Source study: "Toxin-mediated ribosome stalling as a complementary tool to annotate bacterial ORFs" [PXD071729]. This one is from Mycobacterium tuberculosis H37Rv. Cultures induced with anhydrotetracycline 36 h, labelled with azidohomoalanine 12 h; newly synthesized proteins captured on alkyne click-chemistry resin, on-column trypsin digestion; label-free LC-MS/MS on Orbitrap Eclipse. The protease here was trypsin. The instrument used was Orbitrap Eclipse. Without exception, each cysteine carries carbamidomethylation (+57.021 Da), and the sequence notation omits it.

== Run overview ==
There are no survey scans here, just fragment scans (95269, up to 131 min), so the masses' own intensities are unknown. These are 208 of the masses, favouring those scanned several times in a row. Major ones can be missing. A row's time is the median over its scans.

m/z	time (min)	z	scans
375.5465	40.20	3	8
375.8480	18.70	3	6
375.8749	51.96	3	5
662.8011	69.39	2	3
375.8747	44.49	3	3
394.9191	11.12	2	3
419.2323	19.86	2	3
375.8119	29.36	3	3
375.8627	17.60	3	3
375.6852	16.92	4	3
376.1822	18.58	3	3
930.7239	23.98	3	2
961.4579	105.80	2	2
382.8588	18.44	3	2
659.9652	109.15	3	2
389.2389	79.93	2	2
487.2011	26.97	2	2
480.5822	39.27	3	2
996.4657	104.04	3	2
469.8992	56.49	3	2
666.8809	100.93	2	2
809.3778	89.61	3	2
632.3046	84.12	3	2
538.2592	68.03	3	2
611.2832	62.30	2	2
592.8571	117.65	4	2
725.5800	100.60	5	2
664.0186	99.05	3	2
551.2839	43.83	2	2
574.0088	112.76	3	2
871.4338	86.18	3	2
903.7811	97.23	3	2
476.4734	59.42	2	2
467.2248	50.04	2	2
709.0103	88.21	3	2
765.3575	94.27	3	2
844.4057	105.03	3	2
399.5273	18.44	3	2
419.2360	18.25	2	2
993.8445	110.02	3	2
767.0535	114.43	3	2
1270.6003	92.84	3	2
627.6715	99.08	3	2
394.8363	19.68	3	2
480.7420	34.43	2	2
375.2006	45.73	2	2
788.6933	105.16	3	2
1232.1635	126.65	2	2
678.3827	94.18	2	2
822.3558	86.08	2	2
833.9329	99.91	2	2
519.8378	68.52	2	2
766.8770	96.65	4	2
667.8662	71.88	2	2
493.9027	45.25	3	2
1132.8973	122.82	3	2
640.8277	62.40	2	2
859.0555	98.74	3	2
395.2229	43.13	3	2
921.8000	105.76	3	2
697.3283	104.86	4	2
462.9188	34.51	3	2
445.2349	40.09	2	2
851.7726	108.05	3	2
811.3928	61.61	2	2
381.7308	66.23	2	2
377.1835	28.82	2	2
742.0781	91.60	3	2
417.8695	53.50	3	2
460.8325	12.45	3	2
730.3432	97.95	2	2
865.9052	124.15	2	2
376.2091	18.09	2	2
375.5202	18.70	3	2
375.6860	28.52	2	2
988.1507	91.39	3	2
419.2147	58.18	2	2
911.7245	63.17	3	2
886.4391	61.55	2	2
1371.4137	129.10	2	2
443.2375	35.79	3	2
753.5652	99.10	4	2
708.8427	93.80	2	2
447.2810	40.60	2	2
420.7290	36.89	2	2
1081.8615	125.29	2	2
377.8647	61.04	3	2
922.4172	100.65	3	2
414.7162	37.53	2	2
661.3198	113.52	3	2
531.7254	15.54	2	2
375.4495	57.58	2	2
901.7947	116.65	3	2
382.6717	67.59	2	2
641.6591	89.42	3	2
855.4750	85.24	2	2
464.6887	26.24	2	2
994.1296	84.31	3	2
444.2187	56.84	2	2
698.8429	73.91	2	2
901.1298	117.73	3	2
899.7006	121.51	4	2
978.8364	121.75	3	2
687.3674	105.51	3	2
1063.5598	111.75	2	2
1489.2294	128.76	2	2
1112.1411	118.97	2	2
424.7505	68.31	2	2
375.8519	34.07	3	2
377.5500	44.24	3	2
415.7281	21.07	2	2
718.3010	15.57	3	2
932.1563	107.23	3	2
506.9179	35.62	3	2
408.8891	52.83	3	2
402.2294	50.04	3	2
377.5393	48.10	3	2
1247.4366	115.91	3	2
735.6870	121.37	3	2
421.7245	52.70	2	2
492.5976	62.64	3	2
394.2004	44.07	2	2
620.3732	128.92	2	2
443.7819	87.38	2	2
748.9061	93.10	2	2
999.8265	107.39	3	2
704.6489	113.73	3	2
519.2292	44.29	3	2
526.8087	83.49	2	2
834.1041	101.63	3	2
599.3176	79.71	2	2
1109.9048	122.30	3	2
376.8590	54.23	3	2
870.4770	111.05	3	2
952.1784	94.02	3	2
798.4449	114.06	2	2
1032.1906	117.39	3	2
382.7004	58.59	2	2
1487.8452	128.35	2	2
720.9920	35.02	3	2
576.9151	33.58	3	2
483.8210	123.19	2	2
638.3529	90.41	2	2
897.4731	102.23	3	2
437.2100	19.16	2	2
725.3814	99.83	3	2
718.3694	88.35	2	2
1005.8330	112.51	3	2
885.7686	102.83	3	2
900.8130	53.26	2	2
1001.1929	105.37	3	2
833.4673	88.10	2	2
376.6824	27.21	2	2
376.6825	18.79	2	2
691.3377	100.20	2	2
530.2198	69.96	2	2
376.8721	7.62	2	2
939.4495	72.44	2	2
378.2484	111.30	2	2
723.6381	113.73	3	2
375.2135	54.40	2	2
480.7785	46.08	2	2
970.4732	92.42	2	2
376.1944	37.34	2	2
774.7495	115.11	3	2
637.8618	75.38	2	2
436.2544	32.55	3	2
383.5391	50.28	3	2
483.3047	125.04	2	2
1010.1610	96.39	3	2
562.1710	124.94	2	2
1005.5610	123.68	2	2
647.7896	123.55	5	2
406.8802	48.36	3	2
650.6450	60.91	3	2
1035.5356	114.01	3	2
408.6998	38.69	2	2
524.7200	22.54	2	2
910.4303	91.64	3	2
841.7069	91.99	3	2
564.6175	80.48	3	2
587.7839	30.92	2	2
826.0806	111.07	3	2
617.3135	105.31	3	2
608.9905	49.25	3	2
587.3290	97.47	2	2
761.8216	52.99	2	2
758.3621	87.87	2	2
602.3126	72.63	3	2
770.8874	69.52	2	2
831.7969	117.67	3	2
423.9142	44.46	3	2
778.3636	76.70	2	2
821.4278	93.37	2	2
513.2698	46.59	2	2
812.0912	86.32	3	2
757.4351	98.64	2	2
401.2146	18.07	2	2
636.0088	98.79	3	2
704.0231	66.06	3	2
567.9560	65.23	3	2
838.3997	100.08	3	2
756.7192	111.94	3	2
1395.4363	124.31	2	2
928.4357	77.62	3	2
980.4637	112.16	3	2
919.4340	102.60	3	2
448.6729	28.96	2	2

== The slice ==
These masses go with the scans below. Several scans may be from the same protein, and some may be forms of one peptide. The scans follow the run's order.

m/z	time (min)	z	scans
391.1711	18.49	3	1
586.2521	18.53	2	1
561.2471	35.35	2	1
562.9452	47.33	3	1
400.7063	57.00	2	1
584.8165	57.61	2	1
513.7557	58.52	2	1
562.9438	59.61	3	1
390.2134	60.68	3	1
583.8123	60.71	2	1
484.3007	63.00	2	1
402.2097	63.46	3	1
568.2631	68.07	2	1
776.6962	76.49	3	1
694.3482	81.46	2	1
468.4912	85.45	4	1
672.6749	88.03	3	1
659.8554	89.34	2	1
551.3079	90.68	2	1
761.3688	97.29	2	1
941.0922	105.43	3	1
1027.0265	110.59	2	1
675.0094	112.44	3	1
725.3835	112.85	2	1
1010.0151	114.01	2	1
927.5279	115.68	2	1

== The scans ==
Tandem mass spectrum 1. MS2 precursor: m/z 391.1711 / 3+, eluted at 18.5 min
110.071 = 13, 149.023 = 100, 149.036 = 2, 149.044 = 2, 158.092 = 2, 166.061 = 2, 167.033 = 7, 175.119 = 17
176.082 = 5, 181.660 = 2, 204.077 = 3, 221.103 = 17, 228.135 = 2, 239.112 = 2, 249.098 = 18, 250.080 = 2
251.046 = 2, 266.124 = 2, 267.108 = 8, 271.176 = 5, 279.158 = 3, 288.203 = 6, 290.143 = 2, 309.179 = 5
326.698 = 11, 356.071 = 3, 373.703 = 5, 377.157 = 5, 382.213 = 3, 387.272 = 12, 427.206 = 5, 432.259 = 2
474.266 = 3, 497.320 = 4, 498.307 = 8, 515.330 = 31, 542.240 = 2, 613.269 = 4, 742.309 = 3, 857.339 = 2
Proposed peptide: LGGSDEADHDR - confident
Source protein: Protein translocase subunit SecA 2 (secA2, P9WGP3)
Explained peaks: imm H at 110.071, y(1)-NH3 at 158.092, y(1) at 175.119, b(3) at 228.135, y(2) at 290.143, y(3) at 427.206, y(4) at 542.240, y(5) at 613.269, y(6) at 742.309, y(7) at 857.339

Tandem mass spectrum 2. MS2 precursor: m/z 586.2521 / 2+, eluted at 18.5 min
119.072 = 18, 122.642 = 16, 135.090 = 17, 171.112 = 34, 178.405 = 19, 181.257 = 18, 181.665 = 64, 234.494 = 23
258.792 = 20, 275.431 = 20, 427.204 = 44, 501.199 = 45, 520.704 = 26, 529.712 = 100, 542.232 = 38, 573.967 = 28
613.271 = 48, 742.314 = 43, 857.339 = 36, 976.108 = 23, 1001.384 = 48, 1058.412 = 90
Same neutral mass as scan 1, in a different charge state and at about the same time. Recurring here: scan 1's y(3), y(4), y(5), y(6) and y(7).
Proposed peptide: LGGSDEADHDR - confident
Source protein: Protein translocase subunit SecA 2 (secA2, P9WGP3)
Explained peaks: b(2) at 171.112, y(3) at 427.204, y(9)++ at 501.199, y(10)-H2O++ at 520.704, y(10)++ at 529.712, y(4) at 542.232, y(5) at 613.271, y(6) at 742.314, y(7) at 857.339, y(9) at 1001.384, y(10) at 1058.412

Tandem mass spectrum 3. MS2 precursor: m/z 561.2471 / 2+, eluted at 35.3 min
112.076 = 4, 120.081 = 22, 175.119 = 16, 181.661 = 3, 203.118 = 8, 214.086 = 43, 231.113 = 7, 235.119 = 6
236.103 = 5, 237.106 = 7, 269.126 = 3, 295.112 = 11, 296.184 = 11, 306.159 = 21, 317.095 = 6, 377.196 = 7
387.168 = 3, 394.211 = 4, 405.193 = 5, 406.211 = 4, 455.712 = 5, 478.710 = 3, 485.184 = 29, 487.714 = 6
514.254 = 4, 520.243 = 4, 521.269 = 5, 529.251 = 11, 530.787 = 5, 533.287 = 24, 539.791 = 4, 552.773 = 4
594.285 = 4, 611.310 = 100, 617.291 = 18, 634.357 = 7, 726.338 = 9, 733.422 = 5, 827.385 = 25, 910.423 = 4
Proposed peptide: FM[Oxidation]TDPHAMR - confident
Source protein: ESAT-6-like protein EsxJ (esxJ, P9WNJ9) (or a close relative)
Explained peaks: imm F at 120.081, y(1) at 175.119, b(2)-CH4SO at 231.113, int PH at 235.119, b(2) at 295.112, y(2) at 306.159, y(3) at 377.196, y(7)-H2O++ at 405.193, y(8)-CH4SO++ at 455.712, y(8)-H2O++ at 478.710, y(8)++ at 487.714, y(4) at 514.254, prec-CH4SO++ at 529.251, y(5)-NH3 at 594.285, y(5) at 611.310, y(6) at 726.338, y(7) at 827.385, y(8)-CH4SO at 910.423

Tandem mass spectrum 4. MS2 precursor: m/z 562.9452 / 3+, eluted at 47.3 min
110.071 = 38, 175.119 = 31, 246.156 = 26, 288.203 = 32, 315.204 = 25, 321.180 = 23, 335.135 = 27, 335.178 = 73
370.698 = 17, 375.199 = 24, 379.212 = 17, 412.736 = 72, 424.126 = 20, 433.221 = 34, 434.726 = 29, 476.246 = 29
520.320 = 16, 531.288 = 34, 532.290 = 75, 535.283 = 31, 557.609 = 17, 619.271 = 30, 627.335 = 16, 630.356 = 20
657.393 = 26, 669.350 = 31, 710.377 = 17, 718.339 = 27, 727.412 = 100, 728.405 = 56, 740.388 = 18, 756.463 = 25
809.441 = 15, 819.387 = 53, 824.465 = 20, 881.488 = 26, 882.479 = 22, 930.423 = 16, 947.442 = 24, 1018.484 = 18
Proposed peptide: RFEVHAQTVEDEAR - confident
Source protein: ESAT-6-like protein EsxJ (esxJ, P9WNJ9) (or a close relative)
Explained peaks: imm H at 110.071, y(1) at 175.119, y(2) at 246.156, b(5)++ at 335.178, b(6)++ at 370.698, y(3) at 375.199, b(3) at 433.221, b(7)++ at 434.726, b(8)-H2O++ at 476.246, b(4) at 532.290, y(5) at 619.271, b(5) at 669.350, y(6) at 718.339, b(6) at 740.388, y(7) at 819.387, y(8)-NH3 at 930.423, y(8) at 947.442, y(9) at 1018.484

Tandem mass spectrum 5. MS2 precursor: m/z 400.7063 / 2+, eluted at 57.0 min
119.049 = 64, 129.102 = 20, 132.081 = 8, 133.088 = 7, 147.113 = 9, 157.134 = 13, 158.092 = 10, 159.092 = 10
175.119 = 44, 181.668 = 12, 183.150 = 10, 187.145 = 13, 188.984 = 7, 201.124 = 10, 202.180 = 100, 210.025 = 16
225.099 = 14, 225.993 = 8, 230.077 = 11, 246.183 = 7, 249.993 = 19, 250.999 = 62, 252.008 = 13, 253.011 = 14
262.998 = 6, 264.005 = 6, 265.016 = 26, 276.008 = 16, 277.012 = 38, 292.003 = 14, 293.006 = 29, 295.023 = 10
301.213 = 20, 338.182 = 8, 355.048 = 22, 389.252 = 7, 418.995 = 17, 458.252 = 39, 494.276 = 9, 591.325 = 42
Proposed peptide: GGDIPWR - tentative
Source protein: Dihydrofolate reductase (folA, P9WNX1), if the peptide is right
Explained peaks: y(1)-NH3 at 158.092, imm W at 159.092, y(1) at 175.119, b(3) at 230.077, y(3) at 458.252

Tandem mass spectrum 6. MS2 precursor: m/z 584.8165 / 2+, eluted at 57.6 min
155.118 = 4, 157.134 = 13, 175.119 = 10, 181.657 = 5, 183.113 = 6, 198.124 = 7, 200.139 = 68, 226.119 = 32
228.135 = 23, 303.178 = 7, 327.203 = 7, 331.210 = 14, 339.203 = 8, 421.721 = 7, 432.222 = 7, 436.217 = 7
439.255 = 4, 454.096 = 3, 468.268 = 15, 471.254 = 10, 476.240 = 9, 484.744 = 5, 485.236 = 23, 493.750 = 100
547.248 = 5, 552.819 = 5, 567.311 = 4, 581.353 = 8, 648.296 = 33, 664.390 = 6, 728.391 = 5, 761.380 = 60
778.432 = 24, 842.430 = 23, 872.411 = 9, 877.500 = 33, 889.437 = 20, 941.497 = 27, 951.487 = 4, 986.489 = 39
Proposed peptide: NIVNM[Oxidation]LHGVR - confident
Source protein: ESAT-6-like protein EsxJ (esxJ, P9WNJ9) (or a close relative)
Explained peaks: y(1) at 175.119, a(2) at 200.139, b(2) at 228.135, b(3) at 327.203, y(3) at 331.210, y(7)++ at 421.721, y(8)-CH4SO++ at 439.255, y(4) at 468.268, y(8)++ at 471.254, prec-CH4SO++ at 552.819, y(5) at 581.353, y(6)-CH4SO at 664.390, y(6) at 728.391, y(7)-CH4SO at 778.432, y(7) at 842.430, y(8)-CH4SO at 877.500, y(8) at 941.497
Likely interfering peptide: ALPQLTDEQR (2+), giving y(2) at 303.178, y(3) at 432.222, y(4) at 547.248, y(5) at 648.296, y(6) at 761.380, y(7) at 889.437, y(8) at 986.489

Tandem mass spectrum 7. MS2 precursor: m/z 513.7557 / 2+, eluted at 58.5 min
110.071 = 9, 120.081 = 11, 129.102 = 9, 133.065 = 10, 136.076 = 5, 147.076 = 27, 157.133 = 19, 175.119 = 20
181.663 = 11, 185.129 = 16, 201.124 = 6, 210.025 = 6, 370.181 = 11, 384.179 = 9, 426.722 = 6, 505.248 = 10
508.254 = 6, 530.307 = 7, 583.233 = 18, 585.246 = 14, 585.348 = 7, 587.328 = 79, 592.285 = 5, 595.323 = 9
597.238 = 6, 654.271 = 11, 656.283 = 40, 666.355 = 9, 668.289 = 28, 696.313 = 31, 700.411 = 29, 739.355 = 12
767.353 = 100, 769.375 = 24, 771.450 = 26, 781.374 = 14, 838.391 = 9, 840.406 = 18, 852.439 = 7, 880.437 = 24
Proposed peptide: VCHDALALAG - fairly confident
Source protein: Possible alanine rich transferase (Rv2739c, O33282)
Explained peaks: imm H at 110.071, y(2) at 147.076, b(7)++ at 384.179, prec-NH3++ at 505.248, b(5) at 583.233, b(6) at 696.313, a(7) at 739.355, b(7) at 767.353, a(8) at 852.439, b(8) at 880.437

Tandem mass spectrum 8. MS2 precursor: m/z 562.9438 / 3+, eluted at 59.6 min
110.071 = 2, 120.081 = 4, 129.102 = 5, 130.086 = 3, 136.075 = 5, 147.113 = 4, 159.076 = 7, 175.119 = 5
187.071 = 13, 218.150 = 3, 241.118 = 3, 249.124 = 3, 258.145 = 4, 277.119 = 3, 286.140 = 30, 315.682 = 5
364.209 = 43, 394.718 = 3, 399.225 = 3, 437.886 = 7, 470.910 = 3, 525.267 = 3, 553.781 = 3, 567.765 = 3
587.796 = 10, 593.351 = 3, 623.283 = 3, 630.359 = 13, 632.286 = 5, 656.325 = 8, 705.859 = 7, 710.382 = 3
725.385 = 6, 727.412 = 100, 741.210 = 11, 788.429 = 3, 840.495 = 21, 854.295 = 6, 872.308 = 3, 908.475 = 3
Proposed peptide: FEVHAQTVEDEARR - fairly confident
Source protein: ESAT-6-like protein EsxJ (esxJ, P9WNJ9) (or a close relative)
Explained peaks: imm H at 110.071, imm F at 120.081, y(1) at 175.119, a(2) at 249.124, b(2) at 277.119, y(11)+++ at 437.886, y(12)+++ at 470.910, y(10)++ at 587.796, y(11)++ at 656.325, y(12)++ at 705.859
Likely interfering peptide: DAVLPPTVSAR (2+), giving b(2) at 187.071, b(3) at 286.140, b(4) at 399.225, y(6) at 630.359, y(7) at 727.412, y(8) at 840.495

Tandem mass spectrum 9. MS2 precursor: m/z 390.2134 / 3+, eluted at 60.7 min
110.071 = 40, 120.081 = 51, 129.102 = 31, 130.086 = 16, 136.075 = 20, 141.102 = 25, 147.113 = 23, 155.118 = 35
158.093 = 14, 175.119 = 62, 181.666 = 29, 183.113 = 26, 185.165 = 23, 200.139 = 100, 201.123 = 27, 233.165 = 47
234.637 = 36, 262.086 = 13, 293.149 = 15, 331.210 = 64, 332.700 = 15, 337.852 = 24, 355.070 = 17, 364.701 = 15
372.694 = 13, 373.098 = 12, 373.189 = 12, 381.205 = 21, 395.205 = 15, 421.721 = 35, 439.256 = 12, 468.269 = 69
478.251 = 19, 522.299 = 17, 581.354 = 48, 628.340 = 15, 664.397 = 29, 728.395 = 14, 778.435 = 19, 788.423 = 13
Same neutral mass as scan 6, at another charge, but 3 min later. Recurring here: that scan's y(1), y(3), y(4), y(5), y(6) and y(7)++.
Proposed peptide: NIVNM[Oxidation]LHGVR - confident
Source protein: ESAT-6-like protein EsxJ (esxJ, P9WNJ9) (or a close relative)
Explained peaks: imm H at 110.071, y(1)-NH3 at 158.093, y(1) at 175.119, a(2) at 200.139, y(4)++ at 234.637, int NM[Oxidation] at 262.086, y(3) at 331.210, y(6)-CH4SO++ at 332.700, y(6)++ at 364.701, y(7)++ at 421.721, y(4) at 468.269, y(5) at 581.354, y(6) at 728.395, y(7)-CH4SO at 778.435

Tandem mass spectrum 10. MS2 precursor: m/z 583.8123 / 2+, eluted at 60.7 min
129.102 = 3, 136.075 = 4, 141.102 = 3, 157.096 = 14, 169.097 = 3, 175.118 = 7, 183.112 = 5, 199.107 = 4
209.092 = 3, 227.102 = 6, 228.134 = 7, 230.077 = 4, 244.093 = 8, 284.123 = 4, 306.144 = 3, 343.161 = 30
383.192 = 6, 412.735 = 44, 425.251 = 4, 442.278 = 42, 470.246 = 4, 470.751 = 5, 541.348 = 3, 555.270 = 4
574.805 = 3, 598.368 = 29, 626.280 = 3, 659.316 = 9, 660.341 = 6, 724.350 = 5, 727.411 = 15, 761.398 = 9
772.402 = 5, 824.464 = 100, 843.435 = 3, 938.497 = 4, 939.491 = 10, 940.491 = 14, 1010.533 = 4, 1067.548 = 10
Proposed peptide: VGADPEGVPGLR - confident
Source protein: UPF0301 protein Rv0038 (Rv0038, P9WFK5)
Explained peaks: a(2) at 129.102, b(2) at 157.096, y(1) at 175.118, b(3) at 228.134, int GAD at 244.093, int ADP at 284.123, b(4) at 343.161, int PEGV at 383.192, y(8)++ at 412.735, y(4)-NH3 at 425.251, y(4) at 442.278, y(9)++ at 470.246, y(9)++ iso1 at 470.751, y(5) at 541.348, prec-H2O++ at 574.805, y(6) at 598.368, b(7) at 626.280, y(7) at 727.411, y(8) at 824.464, y(9) at 939.491, y(10) at 1010.533, y(11) at 1067.548
Likely interfering peptide: EPPALGYTYR (2+), giving b(2) at 227.102, y(5) at 659.316, y(6) at 772.402, y(7) at 843.435, y(8) at 940.491

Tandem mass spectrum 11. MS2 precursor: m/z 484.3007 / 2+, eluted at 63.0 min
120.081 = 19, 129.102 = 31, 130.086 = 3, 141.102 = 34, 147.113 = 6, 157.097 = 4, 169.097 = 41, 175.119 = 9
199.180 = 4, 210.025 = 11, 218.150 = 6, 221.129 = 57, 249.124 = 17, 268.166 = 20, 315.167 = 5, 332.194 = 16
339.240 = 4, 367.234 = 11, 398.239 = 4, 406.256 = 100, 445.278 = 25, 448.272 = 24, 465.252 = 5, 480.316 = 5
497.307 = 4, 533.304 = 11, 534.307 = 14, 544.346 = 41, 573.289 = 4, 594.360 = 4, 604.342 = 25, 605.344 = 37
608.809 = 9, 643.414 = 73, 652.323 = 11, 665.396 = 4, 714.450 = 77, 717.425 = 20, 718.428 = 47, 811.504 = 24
Proposed peptide: GVPAVVLNAK - confident
Source protein: Protein translocase subunit SecA 2 (secA2, P9WGP3)
Explained peaks: a(2) at 129.102, y(1)-NH3 at 130.086, int PA-CO at 141.102, y(1) at 147.113, b(2) at 157.097, int PA at 169.097, y(2) at 218.150, int VPA at 268.166, y(3)-NH3 at 315.167, y(3) at 332.194, int VPAV at 367.234, int VLNA at 398.239, y(8)++ at 406.256, y(4) at 445.278, int PAVVL at 480.316, y(5) at 544.346, int PAVVLN at 594.360, y(6) at 643.414, y(7) at 714.450, y(8) at 811.504

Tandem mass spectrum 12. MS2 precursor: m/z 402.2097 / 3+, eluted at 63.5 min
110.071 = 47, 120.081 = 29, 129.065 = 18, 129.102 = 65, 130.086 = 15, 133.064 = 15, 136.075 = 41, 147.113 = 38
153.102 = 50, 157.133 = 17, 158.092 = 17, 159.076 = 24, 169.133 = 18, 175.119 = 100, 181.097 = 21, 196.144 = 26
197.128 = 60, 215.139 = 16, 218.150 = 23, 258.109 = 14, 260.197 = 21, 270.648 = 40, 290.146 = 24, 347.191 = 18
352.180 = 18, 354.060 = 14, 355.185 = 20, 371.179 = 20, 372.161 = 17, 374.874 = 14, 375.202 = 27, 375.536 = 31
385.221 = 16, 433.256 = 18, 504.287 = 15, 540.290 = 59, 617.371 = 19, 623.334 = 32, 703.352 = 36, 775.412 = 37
Proposed peptide: QIM[Oxidation]LYHLDR - confident
Source protein: Protein translocase subunit SecA 2 (secA2, P9WGP3)
Explained peaks: imm H at 110.071, imm Y at 136.075, y(1)-NH3 at 158.092, y(1) at 175.119, y(4)++ at 270.648, y(2) at 290.146, y(5)++ at 352.180, b(3)-H2O at 371.179, b(3)-NH3 at 372.161, y(3)-H2O at 385.221, y(4) at 540.290, y(5) at 703.352

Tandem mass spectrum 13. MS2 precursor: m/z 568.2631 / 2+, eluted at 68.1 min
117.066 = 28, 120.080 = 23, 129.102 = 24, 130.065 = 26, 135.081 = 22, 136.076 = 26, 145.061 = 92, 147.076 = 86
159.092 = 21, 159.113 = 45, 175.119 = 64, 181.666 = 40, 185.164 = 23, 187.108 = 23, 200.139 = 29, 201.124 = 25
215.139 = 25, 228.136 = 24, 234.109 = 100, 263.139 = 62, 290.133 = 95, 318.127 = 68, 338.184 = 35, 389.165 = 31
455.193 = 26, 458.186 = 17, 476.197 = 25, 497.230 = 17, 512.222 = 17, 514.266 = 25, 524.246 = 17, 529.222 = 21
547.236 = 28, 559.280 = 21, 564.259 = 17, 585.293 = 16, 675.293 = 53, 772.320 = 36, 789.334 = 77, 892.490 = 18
Proposed peptide: MWASAQNISGA - confident
Source protein: ESAT-6-like protein EsxJ (esxJ, P9WNJ9) (or a close relative)
Explained peaks: int SG-CO at 117.066, int SG at 145.061, y(2) at 147.076, imm W at 159.092, int NI-CO at 200.139, int IS at 201.124, int NI at 228.136, y(3) at 234.109, a(2) at 290.133, b(2) at 318.127, b(3) at 389.165, b(4)-H2O at 458.186, b(4) at 476.197, b(5)-H2O at 529.222, b(5) at 547.236, b(6) at 675.293, b(7) at 789.334

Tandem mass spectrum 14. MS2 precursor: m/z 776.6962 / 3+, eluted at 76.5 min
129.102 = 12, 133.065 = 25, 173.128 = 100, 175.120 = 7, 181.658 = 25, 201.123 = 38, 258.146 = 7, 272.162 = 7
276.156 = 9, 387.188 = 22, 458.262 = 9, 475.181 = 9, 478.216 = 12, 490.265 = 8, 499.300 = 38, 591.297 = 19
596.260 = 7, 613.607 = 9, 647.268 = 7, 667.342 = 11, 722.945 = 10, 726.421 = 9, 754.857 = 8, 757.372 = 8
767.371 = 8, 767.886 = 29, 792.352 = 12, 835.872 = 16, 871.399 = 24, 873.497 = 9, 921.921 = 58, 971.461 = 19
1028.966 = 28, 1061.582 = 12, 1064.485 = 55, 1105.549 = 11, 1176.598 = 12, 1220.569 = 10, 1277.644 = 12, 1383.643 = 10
Proposed peptide: SLADVTASAEYDKEAADLSDEK - confident
Source protein: Protein translocase subunit SecA 2 (secA2, P9WGP3)
Explained peaks: y(1)-H2O at 129.102, a(2) at 173.128, b(2) at 201.123, y(2)-H2O at 258.146, b(3) at 272.162, y(2) at 276.156, b(4) at 387.188, y(4) at 478.216, y(5) at 591.297, b(15)-H2O++ at 767.371, y(14)++ at 792.352, y(15)++ at 835.872, y(16)++ at 871.399, y(17)++ at 921.921, y(18)++ at 971.461, y(19)++ at 1028.966, y(20)++ at 1064.485, y(10) at 1105.549, y(11) at 1220.569, y(12) at 1383.643

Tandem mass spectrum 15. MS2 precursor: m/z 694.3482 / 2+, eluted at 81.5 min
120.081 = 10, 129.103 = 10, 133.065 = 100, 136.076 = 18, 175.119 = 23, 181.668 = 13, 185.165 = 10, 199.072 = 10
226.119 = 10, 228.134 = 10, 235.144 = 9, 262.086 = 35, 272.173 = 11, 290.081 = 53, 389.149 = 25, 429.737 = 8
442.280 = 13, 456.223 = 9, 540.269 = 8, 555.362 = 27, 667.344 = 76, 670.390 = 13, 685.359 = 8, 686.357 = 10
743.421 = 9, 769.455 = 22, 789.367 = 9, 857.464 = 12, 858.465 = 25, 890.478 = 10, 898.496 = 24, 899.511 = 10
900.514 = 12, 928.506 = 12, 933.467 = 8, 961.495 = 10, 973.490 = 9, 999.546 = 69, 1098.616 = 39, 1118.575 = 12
Proposed peptide: CEVTEVDIGLPR - confident
Source protein: Dihydrofolate reductase (folA, P9WNX1)
Explained peaks: y(1) at 175.119, a(2) at 262.086, y(2) at 272.173, b(2) at 290.081, b(3) at 389.149, y(4) at 442.280, y(5) at 555.362, y(6) at 670.390, y(7) at 769.455, y(8) at 898.496, y(9) at 999.546, y(10) at 1098.616

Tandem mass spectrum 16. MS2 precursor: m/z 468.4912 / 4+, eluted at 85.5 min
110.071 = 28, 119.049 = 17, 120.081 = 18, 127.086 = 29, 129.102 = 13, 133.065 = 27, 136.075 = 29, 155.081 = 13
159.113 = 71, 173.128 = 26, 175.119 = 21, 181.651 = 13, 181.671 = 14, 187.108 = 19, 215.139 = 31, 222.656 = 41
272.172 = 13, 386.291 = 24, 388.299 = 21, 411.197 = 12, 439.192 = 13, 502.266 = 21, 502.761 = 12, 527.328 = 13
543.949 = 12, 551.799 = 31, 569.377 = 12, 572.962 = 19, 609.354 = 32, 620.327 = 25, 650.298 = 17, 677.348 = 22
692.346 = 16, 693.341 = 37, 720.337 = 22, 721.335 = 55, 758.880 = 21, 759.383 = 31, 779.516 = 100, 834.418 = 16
Proposed peptide: GPSLYNHVDSLEDLRR - confident
Source protein: Uncharacterized HTH-type transcriptional regulator Rv0681 (Rv0681, O53789)
Explained peaks: imm H at 110.071, a(2) at 127.086, imm Y at 136.075, b(2) at 155.081, y(1) at 175.119, y(3)++ at 222.656, int HVDS at 439.192, y(8)++ at 502.266, y(13)+++ at 543.949, y(9)++ at 551.799, y(14)+++ at 572.962, y(10)++ at 620.327, y(11)++ at 677.348, y(12)++ at 758.880, y(12)++ iso1 at 759.383

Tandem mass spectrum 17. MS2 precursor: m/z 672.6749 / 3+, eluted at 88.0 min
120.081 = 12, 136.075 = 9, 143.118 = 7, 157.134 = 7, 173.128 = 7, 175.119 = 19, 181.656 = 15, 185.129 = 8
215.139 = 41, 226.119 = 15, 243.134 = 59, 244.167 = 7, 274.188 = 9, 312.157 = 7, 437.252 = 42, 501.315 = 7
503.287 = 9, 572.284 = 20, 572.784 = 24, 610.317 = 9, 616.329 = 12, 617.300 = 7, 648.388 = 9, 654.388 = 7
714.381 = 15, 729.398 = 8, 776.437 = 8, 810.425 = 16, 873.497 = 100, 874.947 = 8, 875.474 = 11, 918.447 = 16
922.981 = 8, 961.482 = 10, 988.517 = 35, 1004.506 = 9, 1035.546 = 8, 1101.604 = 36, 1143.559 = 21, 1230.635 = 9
Proposed peptide: none found

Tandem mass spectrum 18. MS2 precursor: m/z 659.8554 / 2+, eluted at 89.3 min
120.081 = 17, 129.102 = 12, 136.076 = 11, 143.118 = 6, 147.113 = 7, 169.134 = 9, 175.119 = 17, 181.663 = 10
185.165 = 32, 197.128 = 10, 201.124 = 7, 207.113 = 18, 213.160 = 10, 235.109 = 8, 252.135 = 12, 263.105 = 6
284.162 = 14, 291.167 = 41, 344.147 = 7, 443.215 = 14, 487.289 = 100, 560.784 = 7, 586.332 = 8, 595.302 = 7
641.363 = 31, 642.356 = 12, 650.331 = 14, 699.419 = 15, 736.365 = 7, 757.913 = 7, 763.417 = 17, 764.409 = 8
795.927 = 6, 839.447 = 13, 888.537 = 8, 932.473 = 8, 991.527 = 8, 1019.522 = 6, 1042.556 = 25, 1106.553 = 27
Proposed peptide: VIDDIITM[Oxidation]LNR - confident
Source protein: Uncharacterized HTH-type transcriptional regulator Rv0681 (Rv0681, O53789)
Explained peaks: y(1) at 175.119, a(2) at 185.165, b(2) at 213.160, int IDD at 344.147, b(4) at 443.215, y(5)-CH4SO at 586.332, y(5) at 650.331, y(6)-CH4SO at 699.419, y(6) at 763.417, y(8) at 991.527, y(9)-CH4SO at 1042.556, y(9) at 1106.553

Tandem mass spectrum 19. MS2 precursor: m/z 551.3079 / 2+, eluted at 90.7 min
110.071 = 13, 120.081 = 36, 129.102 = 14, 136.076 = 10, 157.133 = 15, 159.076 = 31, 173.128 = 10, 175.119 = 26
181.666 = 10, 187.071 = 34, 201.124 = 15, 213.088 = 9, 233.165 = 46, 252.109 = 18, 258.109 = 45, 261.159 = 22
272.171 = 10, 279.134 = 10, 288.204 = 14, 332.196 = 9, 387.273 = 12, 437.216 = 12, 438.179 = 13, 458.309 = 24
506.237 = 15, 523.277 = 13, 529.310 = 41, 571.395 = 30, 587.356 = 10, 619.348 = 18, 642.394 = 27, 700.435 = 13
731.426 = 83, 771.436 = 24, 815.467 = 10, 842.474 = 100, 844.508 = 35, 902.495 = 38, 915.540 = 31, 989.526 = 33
Proposed peptide: DAALCLAVLR - confident
Source protein: UPF0301 protein Rv0038 (Rv0038, P9WFK5)
Explained peaks: a(2) at 159.076, y(1) at 175.119, b(2) at 187.071, b(3) at 258.109, y(2) at 288.204, y(3) at 387.273, y(4) at 458.309, y(5) at 571.395, y(6) at 731.426, y(7) at 844.508, y(8) at 915.540
Likely interfering peptide: FLAELGSLPR (2+), giving b(2) at 261.159, y(2) at 272.171, b(3) at 332.196, y(5) at 529.310, y(6) at 642.394, y(7) at 771.436, y(8) at 842.474

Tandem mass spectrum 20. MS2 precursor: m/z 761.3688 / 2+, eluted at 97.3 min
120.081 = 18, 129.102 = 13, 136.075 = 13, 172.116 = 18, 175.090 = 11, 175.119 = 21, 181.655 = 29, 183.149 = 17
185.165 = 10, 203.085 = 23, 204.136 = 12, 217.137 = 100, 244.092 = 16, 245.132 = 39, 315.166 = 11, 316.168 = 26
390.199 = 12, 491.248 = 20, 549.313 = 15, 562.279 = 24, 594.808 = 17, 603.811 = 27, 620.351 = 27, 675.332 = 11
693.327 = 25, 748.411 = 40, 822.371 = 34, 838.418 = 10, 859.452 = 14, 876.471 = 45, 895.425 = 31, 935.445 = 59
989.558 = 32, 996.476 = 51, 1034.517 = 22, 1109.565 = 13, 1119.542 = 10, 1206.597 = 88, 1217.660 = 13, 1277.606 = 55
Proposed peptide: MLAGDVIEMATGEGK - confident
Source protein: Protein translocase subunit SecA 2 (secA2, P9WGP3)
Explained peaks: y(1)-H2O at 129.102, int MA-CO at 175.090, int MA at 203.085, y(2) at 204.136, a(2) at 217.137, int AGD at 244.092, b(2) at 245.132, y(3)-H2O at 315.166, b(3) at 316.168, y(4) at 390.199, y(5) at 491.248, y(6) at 562.279, y(7) at 693.327, y(8) at 822.371, y(9) at 935.445, y(10) at 1034.517, y(13) at 1277.606
Likely interfering peptide: AAM[Oxidation]GYTGSPTIEVLQQAQFVR (3+), giving y(1) at 175.119, y(4) at 549.313, y(5) at 620.351, y(6) at 748.411, y(7) at 876.471, y(8) at 989.558, y(10) at 1217.660

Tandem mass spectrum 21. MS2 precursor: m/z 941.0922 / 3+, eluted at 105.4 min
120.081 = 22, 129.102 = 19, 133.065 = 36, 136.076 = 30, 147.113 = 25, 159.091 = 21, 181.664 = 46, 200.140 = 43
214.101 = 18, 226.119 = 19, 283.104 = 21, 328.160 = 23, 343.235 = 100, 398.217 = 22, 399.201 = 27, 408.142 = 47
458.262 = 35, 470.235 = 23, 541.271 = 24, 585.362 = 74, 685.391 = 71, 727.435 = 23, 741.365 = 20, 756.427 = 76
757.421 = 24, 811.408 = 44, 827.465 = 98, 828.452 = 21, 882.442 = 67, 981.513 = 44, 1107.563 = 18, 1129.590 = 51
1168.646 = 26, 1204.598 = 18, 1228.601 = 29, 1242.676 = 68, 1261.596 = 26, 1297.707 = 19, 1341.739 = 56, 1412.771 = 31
Proposed peptide: QGDPGSSVFFSSWEDDVVAANLDHNK - tentative
Source protein: Protein translocase subunit SecA 2 (secA2, P9WGP3), if the peptide is right
Explained peaks: imm F at 120.081, y(1)-H2O at 129.102, y(1) at 147.113, imm W at 159.091, b(3)-H2O at 283.104, y(3) at 398.217, y(7) at 811.408, y(8) at 882.442, y(9) at 981.513

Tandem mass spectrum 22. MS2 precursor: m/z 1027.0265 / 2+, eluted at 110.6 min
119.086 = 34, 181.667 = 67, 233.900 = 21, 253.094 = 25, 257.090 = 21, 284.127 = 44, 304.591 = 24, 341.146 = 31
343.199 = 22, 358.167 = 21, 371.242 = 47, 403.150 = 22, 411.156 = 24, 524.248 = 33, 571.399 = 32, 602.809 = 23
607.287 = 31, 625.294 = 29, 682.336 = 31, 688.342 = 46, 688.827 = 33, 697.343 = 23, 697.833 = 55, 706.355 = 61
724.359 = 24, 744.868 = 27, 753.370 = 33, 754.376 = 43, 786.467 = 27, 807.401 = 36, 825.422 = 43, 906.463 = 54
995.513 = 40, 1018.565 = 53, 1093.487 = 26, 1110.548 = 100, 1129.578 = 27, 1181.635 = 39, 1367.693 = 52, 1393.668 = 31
Proposed peptide: DHSALTVTVADPEGLVAALSS - confident
Source protein: Conserved protein (Rv3032A, I6X630)
Explained peaks: b(2) at 253.094, int ADP at 284.127, int AALS at 343.199, b(4) at 411.156, b(5) at 524.248, b(6)-H2O at 607.287, b(6) at 625.294, b(14)++ at 697.343, b(7)-H2O at 706.355, b(7) at 724.359, b(15)-H2O++ at 744.868, b(8)-H2O at 807.401, b(8) at 825.422, b(9)-H2O at 906.463, b(10) at 995.513, b(11) at 1110.548, y(12) at 1129.578, b(14) at 1393.668

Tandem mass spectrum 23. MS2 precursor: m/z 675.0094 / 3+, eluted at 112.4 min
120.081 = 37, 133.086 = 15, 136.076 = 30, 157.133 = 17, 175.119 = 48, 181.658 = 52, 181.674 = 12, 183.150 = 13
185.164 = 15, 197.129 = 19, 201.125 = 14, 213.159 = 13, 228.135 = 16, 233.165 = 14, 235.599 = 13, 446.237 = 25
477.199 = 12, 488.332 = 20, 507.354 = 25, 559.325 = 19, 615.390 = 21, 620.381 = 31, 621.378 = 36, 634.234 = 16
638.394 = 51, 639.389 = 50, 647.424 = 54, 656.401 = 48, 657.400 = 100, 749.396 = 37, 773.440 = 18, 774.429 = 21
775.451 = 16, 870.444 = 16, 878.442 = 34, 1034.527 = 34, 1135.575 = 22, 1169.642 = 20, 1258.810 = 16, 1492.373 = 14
Proposed peptide: AAADTPTLFTGVEW[Trp->Kynurenin]LEAAR - tentative
Source protein: Possible alanine rich transferase (Rv2739c, O33282), if the peptide is right
Explained peaks: imm F at 120.081, y(1) at 175.119, y(4) at 446.237, y(5) at 559.325, y(6) at 749.396, b(9)-H2O at 870.444, y(7) at 878.442, y(9) at 1034.527, y(10) at 1135.575

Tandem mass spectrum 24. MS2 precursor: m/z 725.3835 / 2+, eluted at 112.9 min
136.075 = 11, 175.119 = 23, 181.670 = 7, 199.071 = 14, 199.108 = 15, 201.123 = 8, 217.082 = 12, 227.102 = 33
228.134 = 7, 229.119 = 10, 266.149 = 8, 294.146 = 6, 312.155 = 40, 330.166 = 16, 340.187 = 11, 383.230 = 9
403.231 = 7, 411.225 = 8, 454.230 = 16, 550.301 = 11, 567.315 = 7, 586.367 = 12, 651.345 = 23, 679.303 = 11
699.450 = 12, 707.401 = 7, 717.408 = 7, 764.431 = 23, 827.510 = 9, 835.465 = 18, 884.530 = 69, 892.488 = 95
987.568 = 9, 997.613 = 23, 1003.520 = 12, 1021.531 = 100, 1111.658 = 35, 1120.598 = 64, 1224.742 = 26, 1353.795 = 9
Proposed peptide: ESIVEGALTFLDR - confident
Source protein: Uncharacterized HTH-type transcriptional regulator Rv0681 (Rv0681, O53789)
Explained peaks: y(1) at 175.119, b(2)-H2O at 199.071, int SI at 201.123, b(2) at 217.082, int VE at 229.119, b(3)-H2O at 312.155, b(3) at 330.166, y(3) at 403.231, b(4)-H2O at 411.225, y(4) at 550.301, y(5) at 651.345, y(6) at 764.431, y(7) at 835.465, y(8) at 892.488, y(9)-H2O at 1003.520, y(9) at 1021.531, y(10) at 1120.598

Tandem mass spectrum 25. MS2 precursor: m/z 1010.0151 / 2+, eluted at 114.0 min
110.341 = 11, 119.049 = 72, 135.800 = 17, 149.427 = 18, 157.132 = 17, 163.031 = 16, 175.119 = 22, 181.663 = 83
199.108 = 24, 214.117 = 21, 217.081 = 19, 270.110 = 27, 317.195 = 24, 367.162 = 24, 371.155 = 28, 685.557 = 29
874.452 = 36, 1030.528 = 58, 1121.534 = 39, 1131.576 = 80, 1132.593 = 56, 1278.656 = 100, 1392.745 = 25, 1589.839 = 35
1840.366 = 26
Proposed peptide: AAADTPTLFTGVEWLEAAR - fairly confident
Source protein: Possible alanine rich transferase (Rv2739c, O33282)
Explained peaks: y(1) at 175.119, int TP at 199.108, b(3) at 214.117, int DT at 217.081, y(3) at 317.195, y(7) at 874.452, y(9) at 1030.528, y(10) at 1131.576, y(11) at 1278.656, y(14) at 1589.839

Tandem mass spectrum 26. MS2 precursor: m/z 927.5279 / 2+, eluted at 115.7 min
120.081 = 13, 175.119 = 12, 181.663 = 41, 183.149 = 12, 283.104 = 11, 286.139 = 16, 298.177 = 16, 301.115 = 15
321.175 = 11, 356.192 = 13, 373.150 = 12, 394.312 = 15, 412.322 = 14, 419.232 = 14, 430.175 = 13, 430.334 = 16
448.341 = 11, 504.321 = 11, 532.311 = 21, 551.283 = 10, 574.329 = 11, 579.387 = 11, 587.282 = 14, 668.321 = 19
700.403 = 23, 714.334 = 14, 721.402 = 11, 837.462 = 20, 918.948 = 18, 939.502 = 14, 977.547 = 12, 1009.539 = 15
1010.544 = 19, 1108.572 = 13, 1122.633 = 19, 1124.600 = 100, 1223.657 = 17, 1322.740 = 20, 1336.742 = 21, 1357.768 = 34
Proposed peptide: [Gln->pyro-Glu]-QPLPLSLLATHPIDLSR - fairly confident
Source protein: UPF0301 protein Rv0038 (Rv0038, P9WFK5)
Explained peaks: y(1) at 175.119, b(4) at 419.232, a(5) at 504.321, b(5) at 532.311, y(6) at 700.403, y(7) at 837.462, y(9) at 1009.539, y(9) iso1 at 1010.544, y(10) at 1122.633, y(12) at 1322.740

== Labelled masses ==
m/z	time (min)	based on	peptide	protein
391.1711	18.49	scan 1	LGGSDEADHDR	secA2
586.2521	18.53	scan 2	LGGSDEADHDR	secA2
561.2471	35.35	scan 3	FM[Oxidation]TDPHAMR	esxJ (or a close relative)
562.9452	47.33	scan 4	RFEVHAQTVEDEAR	esxJ (or a close relative)
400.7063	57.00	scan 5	GGDIPWR (uncertain)	folA, if the peptide is right
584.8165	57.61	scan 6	NIVNM[Oxidation]LHGVR	esxJ (or a close relative)
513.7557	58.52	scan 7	VCHDALALAG	Possible alanine rich transferase (O33282)
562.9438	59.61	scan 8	FEVHAQTVEDEARR	esxJ (or a close relative)
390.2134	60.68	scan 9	NIVNM[Oxidation]LHGVR	esxJ (or a close relative)
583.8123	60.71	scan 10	VGADPEGVPGLR	Rv0038
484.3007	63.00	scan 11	GVPAVVLNAK	secA2
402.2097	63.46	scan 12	QIM[Oxidation]LYHLDR	secA2
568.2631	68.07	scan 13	MWASAQNISGA	esxJ (or a close relative)
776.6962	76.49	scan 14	SLADVTASAEYDKEAADLSDEK	secA2
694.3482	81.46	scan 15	CEVTEVDIGLPR	folA
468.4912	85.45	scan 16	GPSLYNHVDSLEDLRR	Rv0681
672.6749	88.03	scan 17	unknown	-
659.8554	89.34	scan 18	VIDDIITM[Oxidation]LNR	Rv0681
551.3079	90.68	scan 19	DAALCLAVLR	Rv0038
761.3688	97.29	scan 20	MLAGDVIEMATGEGK	secA2
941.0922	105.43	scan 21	QGDPGSSVFFSSWEDDVVAANLDHNK (uncertain)	secA2, if the peptide is right
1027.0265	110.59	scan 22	DHSALTVTVADPEGLVAALSS	Conserved protein (I6X630)
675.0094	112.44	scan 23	AAADTPTLFTGVEW[Trp->Kynurenin]LEAAR (only a guess)	Possible alanine rich transferase (O33282), if the peptide is right
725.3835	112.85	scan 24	ESIVEGALTFLDR	Rv0681
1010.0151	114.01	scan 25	AAADTPTLFTGVEWLEAAR	Possible alanine rich transferase (O33282)
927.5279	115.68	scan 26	[Gln->pyro-Glu]-QPLPLSLLATHPIDLSR	Rv0038

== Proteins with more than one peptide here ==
- Scans 1, 2, 11, 12, 14 and 20: 5 peptides of Protein translocase subunit SecA 2 (secA2, P9WGP3). These scans cover residues 61-82, 131-145, 496-505, 538-548 and 699-707 of its 808 residues. Scan 21 may belong here too.
- Scans 3, 4, 6, 8, 9 and 13: 5 peptides of ESAT-6-like protein EsxJ (esxJ, P9WNJ9). These scans cover residues 5-13, 18-43 and 66-75 of its 98 residues. Each could also come from a close relative.
- Scans 7 and 25: 2 peptides of Possible alanine rich transferase (Rv2739c, O33282). These scans cover residues 26-44 and 379-388 of its 388 residues. Scan 23 may belong here too.
- Scans 10, 19 and 26: 3 peptides of UPF0301 protein Rv0038 (Rv0038, P9WFK5). These scans cover residues 90-111 and 185-201 of its 202 residues.
- Scans 16, 18 and 24: 3 peptides of Uncharacterized HTH-type transcriptional regulator Rv0681 (Rv0681, O53789). These scans cover residues 32-44, 63-78 and 84-94 of its 218 residues.